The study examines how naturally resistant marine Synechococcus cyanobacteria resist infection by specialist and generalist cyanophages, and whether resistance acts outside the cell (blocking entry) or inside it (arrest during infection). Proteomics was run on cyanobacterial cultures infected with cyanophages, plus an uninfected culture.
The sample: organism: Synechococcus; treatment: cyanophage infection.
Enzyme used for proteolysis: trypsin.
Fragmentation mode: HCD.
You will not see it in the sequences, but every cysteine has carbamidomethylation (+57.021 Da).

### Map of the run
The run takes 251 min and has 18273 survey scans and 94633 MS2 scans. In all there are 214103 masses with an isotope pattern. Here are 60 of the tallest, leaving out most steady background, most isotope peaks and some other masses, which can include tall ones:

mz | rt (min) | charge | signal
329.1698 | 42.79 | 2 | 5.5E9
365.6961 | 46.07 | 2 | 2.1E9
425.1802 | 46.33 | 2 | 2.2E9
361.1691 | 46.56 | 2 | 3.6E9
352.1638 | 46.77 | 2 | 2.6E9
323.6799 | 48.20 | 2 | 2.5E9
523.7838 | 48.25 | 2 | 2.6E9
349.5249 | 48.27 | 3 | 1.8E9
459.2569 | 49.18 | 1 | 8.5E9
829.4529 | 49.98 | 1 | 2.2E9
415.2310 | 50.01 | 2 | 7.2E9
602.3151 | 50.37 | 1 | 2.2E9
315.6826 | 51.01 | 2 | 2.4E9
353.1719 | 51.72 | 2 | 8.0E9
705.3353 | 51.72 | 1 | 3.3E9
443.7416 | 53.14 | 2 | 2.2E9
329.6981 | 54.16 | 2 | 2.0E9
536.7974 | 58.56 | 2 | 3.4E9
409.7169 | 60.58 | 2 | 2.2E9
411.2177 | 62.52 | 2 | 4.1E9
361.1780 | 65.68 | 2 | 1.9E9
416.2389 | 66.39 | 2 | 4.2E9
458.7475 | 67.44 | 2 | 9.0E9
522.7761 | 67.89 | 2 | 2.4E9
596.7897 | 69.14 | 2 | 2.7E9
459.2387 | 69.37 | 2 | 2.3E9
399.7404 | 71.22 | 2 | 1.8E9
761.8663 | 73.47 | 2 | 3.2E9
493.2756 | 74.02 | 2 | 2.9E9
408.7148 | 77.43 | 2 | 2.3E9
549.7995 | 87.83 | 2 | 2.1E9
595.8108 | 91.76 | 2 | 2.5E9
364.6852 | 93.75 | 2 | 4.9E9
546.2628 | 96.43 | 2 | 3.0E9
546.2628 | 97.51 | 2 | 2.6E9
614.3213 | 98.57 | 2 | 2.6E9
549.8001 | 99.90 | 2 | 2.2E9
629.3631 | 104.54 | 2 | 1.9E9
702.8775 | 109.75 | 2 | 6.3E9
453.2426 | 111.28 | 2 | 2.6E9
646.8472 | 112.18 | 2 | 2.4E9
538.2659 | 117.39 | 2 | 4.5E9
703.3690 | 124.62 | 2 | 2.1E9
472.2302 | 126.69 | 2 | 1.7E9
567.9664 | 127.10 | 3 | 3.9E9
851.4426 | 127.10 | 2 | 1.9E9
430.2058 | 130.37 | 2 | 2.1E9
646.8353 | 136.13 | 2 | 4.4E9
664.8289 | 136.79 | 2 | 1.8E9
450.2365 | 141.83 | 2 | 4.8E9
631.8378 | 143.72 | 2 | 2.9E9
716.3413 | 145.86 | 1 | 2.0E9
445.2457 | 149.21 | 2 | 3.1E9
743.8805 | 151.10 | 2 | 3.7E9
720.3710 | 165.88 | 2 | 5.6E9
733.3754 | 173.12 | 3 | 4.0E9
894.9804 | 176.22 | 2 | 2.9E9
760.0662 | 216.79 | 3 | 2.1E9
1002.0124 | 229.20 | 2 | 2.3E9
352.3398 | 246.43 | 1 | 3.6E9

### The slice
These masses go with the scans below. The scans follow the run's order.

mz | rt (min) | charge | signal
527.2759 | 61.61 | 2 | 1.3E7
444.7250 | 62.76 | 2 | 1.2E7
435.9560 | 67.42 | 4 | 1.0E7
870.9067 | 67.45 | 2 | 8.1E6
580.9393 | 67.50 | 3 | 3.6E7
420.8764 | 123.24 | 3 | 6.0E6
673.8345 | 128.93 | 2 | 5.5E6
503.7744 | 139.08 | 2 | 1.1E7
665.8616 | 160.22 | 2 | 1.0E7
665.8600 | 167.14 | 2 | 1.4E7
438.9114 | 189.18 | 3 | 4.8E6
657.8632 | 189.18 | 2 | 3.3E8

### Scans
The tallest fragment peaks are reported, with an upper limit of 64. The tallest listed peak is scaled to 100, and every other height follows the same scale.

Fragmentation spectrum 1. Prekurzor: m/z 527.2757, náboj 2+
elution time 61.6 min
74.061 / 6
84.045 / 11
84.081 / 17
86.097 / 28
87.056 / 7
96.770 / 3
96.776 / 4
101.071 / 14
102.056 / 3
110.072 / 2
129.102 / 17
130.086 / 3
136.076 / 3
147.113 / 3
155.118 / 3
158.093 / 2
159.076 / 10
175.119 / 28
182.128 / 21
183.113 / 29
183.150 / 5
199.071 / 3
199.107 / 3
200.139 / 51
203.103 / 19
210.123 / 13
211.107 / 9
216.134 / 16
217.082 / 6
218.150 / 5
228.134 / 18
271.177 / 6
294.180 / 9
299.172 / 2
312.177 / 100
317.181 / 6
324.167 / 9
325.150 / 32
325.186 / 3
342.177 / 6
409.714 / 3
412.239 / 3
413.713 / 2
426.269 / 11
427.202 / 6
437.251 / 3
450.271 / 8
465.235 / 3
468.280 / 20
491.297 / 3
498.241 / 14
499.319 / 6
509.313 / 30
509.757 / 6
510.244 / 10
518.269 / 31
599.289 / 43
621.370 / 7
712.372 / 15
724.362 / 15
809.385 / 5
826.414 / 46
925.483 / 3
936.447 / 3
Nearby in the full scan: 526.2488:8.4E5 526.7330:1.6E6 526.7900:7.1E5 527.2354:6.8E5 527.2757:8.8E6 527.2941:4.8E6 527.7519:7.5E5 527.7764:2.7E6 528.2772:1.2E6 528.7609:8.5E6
Peak assignments:
312.177,y2
200.139,a2
826.414,y7
599.289,y5
325.150,b3-NH3
518.269,p-H2O++
86.097,imm. L/I
175.119,y1
228.134,b2
712.372,y6
724.362,b7-H2O
498.241,y4
101.071,a1
210.123,b2-H2O
84.045,imm. Q-NH3
324.167,b3-H2O
211.107,b2-NH3
87.056,imm. N
342.177,b3
427.202,y3
74.061,imm. T
809.385,y7-NH3
437.251,b4-H2O
925.483,y8
110.072,imm. H
413.713,y7++
158.093,y1-NH3
ID: QVNLTADHR
Est. probability: 0.99
Runners-up: none found

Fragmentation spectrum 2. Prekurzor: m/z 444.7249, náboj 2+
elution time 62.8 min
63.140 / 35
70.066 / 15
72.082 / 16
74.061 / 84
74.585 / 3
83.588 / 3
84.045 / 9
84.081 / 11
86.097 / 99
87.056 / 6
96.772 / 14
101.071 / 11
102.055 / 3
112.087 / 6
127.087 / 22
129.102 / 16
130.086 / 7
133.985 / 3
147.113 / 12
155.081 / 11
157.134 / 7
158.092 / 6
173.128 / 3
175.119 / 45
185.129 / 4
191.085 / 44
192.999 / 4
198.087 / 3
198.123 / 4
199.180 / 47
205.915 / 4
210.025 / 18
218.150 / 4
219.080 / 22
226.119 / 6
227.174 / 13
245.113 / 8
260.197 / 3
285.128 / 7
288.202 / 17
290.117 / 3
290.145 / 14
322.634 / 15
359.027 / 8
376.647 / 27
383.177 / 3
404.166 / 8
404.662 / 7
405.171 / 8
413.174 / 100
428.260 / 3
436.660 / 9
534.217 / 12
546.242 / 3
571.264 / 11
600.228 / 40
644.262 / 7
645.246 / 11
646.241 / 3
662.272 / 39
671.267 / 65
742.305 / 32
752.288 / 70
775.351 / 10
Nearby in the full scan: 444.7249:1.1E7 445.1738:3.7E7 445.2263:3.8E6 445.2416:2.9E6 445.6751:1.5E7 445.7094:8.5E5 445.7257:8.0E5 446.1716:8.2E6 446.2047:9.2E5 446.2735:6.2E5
Peak assignments:
86.097,imm. L/I
199.180,a2
175.119,y1
662.272,y5
322.634,y5-H2O++
290.145,y2
227.174,b2
534.217,y4
645.246,y5-NH3
101.071,imm. Q
775.351,y6
84.045,imm. E-H2O
405.171,y3
644.262,y5-H2O
112.087,imm. R-NH3
158.092,y1-NH3
102.055,imm. E
ID: LLQEDDR
Est. probability: 0.99
Runners-up: none found

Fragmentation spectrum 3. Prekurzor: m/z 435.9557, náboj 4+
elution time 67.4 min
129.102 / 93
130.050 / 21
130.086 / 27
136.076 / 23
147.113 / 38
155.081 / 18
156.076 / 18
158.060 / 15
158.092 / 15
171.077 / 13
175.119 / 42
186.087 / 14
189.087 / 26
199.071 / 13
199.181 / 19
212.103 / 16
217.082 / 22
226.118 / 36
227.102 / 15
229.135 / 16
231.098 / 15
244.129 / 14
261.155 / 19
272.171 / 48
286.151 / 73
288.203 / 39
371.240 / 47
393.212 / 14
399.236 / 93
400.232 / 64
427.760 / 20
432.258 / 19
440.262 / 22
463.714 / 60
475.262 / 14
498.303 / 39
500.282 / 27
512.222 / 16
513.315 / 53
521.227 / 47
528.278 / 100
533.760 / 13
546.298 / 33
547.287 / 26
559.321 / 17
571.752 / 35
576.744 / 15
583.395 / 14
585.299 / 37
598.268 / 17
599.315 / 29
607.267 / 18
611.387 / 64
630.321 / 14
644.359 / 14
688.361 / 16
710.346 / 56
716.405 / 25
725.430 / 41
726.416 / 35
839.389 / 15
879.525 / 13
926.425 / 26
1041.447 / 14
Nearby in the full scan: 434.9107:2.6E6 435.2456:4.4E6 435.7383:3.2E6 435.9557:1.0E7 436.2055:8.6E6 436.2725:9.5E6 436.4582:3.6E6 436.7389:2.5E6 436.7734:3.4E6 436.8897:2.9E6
Peak assignments:
528.278,b4
129.102,y1-H2O
399.236,b3
286.151,b2
463.714,y7++
710.346,y5
521.227,y8++
371.240,a3
147.113,y1
571.752,y9++
599.315,b5
130.086,y1-NH3
500.282,a4
189.087,int(TD-CO)
547.287,y4
926.425,y7
136.076,imm. Y
217.082,int(TD)
432.258,y3
607.267,y10++
598.268,y10-H2O++
512.222,y8-H2O++
839.389,y6
1041.447,y8
199.071,int(TD-H2O)
ID: RELEATDSEYDREK
Est. probability: 0.99
Runners-up: none found

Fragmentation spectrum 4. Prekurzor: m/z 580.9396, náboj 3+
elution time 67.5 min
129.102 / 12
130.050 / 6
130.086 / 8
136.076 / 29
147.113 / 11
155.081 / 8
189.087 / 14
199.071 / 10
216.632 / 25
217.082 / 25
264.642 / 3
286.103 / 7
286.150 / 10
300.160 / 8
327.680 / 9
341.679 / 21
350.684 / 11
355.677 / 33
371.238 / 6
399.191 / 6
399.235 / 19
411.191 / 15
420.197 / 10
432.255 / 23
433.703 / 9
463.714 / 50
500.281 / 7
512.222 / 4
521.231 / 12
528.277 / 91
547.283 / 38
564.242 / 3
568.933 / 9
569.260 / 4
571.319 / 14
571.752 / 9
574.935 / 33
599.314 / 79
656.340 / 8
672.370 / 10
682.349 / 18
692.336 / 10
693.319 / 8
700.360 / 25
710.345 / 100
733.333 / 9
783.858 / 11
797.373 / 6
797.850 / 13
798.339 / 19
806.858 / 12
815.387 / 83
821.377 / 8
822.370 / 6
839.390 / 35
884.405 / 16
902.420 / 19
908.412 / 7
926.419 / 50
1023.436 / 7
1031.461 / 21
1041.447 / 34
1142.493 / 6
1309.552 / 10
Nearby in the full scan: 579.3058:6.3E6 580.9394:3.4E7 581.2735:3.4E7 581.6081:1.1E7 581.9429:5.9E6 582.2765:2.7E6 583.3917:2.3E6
The same neutral mass as scan 3, at another charge and at about the same time. Recurring here: scan 3's y4, y5, y6, y7, y7++, y8, y8++ and y9++.
Peak assignments:
710.345,y5
528.277,b4
815.387,b7
599.314,b5
463.714,y7++
926.419,y7
547.283,y4
839.390,y6
1041.447,y8
574.935,p-H2O+++
355.677,y5++
136.076,imm. Y
700.360,b6
217.082,int(TD)
216.632,y3++
432.255,y3
341.679,b6-H2O++
1031.461,b9
902.420,b8
399.235,b3
682.349,b6-H2O
884.405,b8-H2O
411.191,y6-H2O++
189.087,int(TD-CO)
571.319,a5
797.850,b13++
521.231,y8++
129.102,y1-H2O
350.684,b6++
147.113,y1
692.336,y5-H2O
286.150,b2
420.197,y6++
199.071,int(TD-H2O)
1309.552,b11
672.370,a6
571.752,y9++
733.333,b12++
821.377,y6-H2O
130.086,y1-NH3
300.160,b5++
693.319,y5-NH3
1023.436,y8-H2O
908.412,y7-H2O
500.281,a4
797.373,b7-H2O
1142.493,y9
371.238,a3
399.191,b7-H2O++
512.222,y8-H2O++
264.642,b4++
564.242,int(EYDR)
ID: RELEATDSEYDREK
Est. probability: 0.99
Runners-up: none found

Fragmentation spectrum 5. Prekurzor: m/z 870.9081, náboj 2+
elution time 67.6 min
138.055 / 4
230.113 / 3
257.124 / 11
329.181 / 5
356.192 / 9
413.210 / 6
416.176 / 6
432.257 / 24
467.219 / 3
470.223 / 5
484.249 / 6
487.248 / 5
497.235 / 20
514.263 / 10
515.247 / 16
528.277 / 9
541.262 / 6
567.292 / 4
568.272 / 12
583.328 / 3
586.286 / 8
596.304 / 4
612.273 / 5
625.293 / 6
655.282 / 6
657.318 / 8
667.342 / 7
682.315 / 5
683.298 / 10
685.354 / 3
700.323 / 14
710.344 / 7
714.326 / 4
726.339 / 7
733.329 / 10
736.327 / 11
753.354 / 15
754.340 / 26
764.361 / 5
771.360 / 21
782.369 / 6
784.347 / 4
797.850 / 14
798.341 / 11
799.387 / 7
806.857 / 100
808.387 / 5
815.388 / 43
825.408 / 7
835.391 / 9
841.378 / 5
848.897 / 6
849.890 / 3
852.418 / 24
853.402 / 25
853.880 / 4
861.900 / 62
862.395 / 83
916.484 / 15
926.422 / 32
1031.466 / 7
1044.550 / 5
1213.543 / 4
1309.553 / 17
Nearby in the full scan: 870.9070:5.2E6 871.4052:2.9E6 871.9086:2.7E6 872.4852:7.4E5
Same neutral mass as scan 4, at another charge and at about the same time. The peaks in common include that scan's b7, b9, b11, b12++, b13++, y3, y5 and y7.
Peak assignments:
862.395,p-NH3++
861.900,p-H2O++
815.388,b7
926.422,y7
432.257,y3
1309.553,b11
797.850,b13++
733.329,b12++
528.277,b4
710.344,y5
1031.466,b9
655.282,b11++
784.347,y13-NH3++
1213.543,y10
ID: RELEATDSEYDREK
Est. probability: 0.90
Runners-up: none found

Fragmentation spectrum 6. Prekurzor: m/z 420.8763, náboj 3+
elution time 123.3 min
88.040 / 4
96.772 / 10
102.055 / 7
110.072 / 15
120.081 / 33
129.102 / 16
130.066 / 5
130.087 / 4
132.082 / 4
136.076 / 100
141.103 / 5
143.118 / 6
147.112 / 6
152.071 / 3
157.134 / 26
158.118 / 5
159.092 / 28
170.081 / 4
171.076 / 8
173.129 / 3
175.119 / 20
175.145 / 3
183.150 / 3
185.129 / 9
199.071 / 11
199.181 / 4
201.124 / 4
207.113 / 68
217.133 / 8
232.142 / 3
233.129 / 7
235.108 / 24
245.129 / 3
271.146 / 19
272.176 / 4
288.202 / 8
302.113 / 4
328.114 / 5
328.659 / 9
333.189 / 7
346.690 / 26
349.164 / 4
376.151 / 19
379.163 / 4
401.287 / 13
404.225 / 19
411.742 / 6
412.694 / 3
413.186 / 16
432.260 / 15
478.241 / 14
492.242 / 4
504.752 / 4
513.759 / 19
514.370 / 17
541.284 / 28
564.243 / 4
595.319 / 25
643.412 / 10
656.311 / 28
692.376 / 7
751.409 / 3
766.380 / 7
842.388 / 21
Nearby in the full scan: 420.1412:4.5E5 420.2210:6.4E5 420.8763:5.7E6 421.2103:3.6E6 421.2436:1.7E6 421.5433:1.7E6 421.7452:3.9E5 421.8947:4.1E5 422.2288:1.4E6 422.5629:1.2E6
Peak assignments: -
ID: unassigned

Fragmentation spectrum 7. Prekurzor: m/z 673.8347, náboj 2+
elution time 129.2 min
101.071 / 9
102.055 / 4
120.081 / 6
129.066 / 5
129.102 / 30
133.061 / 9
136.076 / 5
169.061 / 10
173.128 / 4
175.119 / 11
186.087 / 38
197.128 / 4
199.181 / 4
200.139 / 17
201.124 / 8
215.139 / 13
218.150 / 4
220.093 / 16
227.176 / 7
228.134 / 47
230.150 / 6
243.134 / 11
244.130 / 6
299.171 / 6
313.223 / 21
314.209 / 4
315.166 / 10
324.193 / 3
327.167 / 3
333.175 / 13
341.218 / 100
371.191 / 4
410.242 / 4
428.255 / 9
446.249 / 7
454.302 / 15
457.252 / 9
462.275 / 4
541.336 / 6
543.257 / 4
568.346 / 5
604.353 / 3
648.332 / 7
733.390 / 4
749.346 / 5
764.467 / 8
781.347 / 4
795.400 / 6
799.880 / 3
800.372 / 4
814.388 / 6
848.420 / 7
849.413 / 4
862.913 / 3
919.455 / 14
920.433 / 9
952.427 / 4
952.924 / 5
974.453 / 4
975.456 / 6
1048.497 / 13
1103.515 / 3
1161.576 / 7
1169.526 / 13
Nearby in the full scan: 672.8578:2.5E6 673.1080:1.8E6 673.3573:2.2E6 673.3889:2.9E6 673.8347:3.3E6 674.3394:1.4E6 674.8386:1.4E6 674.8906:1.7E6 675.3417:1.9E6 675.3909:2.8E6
Peak assignments:
186.087,b2
129.102,y1-H2O
313.223,y3-H2O
200.139,y2-H2O
919.455,y9
1048.497,y10
169.061,b2-NH3
101.071,imm. Q
201.124,y2-NH3
1161.576,y11
848.420,y8
299.171,b3
314.209,y3-NH3
733.390,y7
218.150,y2
102.055,imm. E
462.275,y4
604.353,y6
ID: GQIEADEAAMIAK
Est. probability: 0.99
Runners-up: none found

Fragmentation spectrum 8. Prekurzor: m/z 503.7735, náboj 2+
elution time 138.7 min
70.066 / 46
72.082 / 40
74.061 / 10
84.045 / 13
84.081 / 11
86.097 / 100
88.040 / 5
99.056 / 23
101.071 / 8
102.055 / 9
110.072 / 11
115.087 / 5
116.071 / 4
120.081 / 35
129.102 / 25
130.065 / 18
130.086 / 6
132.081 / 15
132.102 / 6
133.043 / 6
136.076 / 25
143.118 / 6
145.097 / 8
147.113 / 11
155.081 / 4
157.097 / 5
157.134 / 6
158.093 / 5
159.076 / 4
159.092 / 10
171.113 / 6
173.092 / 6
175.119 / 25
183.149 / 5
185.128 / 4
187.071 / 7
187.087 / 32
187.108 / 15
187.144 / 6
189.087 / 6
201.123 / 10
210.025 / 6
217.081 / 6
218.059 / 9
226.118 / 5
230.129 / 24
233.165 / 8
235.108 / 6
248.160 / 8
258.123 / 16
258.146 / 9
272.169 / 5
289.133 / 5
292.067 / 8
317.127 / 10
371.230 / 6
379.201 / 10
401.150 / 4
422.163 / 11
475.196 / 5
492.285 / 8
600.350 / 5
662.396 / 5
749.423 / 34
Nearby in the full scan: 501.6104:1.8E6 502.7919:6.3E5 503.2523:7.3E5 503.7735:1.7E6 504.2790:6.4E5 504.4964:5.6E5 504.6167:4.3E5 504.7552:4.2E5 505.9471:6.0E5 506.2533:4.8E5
Peak assignments:
86.097,imm. L/I
72.082,imm. V
749.423,y7
129.102,y1-H2O
230.129,a2
258.123,b2
84.081,imm. K-NH3
147.113,y1
379.201,y3
74.061,imm. T
159.092,imm. W
258.146,int(SAV)
248.160,y2
492.285,y4
371.230,int(SAVI)
130.086,y1-NH3
662.396,y6
ID: AWSAVIMTK
Est. probability: 0.90
Runners-up: none found

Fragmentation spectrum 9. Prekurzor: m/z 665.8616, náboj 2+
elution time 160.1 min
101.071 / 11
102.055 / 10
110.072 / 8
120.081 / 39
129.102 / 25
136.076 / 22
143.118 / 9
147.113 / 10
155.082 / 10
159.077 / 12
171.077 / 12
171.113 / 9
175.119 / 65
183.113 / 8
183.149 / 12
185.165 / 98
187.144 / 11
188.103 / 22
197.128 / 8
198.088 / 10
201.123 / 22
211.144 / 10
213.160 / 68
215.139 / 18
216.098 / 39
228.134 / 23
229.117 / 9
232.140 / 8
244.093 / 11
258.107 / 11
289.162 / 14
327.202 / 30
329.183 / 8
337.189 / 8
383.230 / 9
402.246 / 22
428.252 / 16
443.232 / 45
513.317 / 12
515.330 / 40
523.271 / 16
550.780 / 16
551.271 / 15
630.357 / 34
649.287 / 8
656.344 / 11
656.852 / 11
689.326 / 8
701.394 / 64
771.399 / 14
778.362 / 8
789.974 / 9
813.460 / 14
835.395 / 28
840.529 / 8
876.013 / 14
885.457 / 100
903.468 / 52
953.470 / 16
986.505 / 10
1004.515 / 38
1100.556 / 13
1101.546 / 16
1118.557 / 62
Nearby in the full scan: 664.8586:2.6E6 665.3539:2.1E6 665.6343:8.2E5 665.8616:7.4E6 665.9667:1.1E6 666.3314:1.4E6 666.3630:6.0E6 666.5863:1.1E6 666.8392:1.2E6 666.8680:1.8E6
Peak assignments:
885.457,y7-H2O
185.165,a2
213.160,b2
175.119,y1
701.394,y6
1118.557,y9
903.468,y7
443.232,y7-H2O++
515.330,y4
216.098,int(NT)
1004.515,y8
630.357,y5
327.202,b3
228.134,int(LN)
201.123,int(DI-CO)
188.103,int(NT-CO)
402.246,y3
428.252,b4
550.780,y9-H2O++
551.271,y9-NH3++
289.162,y2
1100.556,y9-H2O
656.852,p-H2O++
198.088,int(NT-H2O)
986.505,y8-H2O
229.117,int(DI)
329.183,int(LNT)
ID: VLNTW[+15.9949]ADILNR
Est. probability: 0.45
Runners-up: VINTW[+15.9949]ADIINR (0.45)
I/L variants: identical fragment masses.

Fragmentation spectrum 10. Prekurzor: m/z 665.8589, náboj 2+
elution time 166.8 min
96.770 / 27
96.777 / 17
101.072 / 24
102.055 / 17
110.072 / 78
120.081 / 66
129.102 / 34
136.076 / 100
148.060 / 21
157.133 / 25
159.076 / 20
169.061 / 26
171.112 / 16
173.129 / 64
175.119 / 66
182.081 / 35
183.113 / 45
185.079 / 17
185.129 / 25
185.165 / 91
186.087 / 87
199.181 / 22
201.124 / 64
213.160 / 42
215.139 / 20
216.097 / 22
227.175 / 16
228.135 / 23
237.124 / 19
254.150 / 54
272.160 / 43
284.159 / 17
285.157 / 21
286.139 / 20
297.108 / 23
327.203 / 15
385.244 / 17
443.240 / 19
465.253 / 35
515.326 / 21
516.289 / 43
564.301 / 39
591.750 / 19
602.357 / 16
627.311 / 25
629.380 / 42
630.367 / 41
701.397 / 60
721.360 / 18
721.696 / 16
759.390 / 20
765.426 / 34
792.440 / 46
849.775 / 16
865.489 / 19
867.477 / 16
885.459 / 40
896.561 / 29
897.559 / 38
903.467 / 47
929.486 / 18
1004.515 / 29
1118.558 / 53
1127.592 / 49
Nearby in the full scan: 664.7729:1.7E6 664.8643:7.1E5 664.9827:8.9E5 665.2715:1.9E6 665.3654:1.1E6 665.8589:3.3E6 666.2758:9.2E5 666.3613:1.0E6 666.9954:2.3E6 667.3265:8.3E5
Peak assignments:
185.165,a2
175.119,y1
701.397,y6
1118.558,y9
903.467,y7
213.160,b2
885.459,y7-H2O
1004.515,y8
515.326,y4
327.203,b3
ID: VLNTW[+15.9949]ADILNR
Est. probability: 0.45
Runners-up: VINTW[+15.9949]ADIINR (0.45)
I/L variants: identical fragment masses.

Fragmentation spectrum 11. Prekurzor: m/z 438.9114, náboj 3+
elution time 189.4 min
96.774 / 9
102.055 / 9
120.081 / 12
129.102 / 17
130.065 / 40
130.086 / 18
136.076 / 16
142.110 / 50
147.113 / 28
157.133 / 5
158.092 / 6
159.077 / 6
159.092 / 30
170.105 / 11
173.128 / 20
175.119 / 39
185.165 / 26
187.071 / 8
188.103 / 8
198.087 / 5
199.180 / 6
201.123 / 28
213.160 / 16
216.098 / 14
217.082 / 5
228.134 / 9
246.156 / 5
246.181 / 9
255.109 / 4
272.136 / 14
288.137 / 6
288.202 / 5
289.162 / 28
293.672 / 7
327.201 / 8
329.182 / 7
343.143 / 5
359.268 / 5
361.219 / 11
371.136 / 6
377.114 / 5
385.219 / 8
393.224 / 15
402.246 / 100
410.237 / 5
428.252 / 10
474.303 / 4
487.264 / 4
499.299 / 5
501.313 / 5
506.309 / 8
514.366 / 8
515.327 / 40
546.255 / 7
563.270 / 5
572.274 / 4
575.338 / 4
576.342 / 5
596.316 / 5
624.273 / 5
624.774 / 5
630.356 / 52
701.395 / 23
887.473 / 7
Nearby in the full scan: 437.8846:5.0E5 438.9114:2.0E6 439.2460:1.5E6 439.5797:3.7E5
Peak assignments:
402.246,y3
630.356,y5
515.327,y4
175.119,y1
159.092,imm. W
289.162,y2
185.165,a2
701.395,y6
213.160,b2
272.136,y2-NH3
216.098,int(NT)
428.252,b4
228.134,int(LN)
385.219,y3-NH3
188.103,int(NT-CO)
327.201,b3
187.071,int(AD)
329.182,int(LNT)
887.473,y7
158.092,y1-NH3
159.077,int(AD-CO)
596.316,b5-H2O
198.087,int(NT-H2O)
410.237,b4-H2O
ID: VLNTWADILNR
Est. probability: 0.65
Runners-up: VINTWADIINR (0.30)
I/L variants: identical fragment masses.

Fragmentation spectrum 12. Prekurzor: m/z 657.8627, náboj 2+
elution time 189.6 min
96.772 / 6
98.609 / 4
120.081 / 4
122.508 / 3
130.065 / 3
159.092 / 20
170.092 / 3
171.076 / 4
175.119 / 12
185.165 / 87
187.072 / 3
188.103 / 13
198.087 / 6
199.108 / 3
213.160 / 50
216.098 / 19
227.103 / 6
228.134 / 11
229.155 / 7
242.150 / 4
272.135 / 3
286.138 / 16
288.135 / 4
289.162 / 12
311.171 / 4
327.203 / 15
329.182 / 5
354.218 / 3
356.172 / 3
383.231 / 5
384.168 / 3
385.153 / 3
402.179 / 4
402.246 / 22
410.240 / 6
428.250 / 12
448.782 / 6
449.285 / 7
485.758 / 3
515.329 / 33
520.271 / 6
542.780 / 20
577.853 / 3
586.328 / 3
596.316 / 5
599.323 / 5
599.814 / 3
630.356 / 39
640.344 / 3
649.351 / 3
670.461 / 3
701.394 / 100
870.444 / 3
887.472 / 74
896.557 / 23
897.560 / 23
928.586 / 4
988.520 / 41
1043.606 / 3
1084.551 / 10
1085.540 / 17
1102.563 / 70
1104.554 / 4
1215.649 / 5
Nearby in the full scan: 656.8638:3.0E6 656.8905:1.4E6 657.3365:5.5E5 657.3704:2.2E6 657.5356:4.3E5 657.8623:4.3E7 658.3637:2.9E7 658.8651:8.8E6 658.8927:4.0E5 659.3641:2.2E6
Peak assignments:
701.394,y6
185.165,a2
887.472,y7
1102.563,y9
213.160,b2
988.520,y8
630.356,y5
515.329,y4
402.246,y3
159.092,imm. W
542.780,y9-H2O++
216.098,int(NT)
1085.540,y9-NH3
327.203,b3
188.103,int(NT-CO)
428.250,b4
175.119,y1
289.162,y2
228.134,int(LN)
1084.551,y9-H2O
198.087,int(NT-H2O)
410.240,b4-H2O
1215.649,y10
599.323,y10-H2O++
329.182,int(LNT)
596.316,b5-H2O
311.171,int(LNT-H2O)
288.135,int(TW)
402.179,int(NTW)
485.758,y8-H2O++
649.351,p-NH3++
384.168,int(NTW-H2O)
272.135,y2-NH3
187.072,int(AD)
870.444,y7-NH3
599.814,y10-NH3++
ID: VLNTWADILNR
Est. probability: 0.65
Runners-up: VINTWADIINR (0.30)
I/L variants: identical fragment masses.

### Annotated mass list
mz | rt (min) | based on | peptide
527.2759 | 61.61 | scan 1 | QVNLTADHR
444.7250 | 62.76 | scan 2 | LLQEDDR
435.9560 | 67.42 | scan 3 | RELEATDSEYDREK
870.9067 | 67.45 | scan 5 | RELEATDSEYDREK
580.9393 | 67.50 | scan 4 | RELEATDSEYDREK
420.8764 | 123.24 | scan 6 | unknown
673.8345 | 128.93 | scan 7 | GQIEADEAAMIAK
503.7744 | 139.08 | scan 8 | AWSAVIMTK
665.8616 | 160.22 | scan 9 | VLNTW[+15.9949]ADILNR (I or L uncertain)
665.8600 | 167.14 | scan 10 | VLNTW[+15.9949]ADILNR (I or L uncertain)
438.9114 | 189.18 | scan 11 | VLNTWADILNR (I or L uncertain)
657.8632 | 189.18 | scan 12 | VLNTWADILNR (I or L uncertain)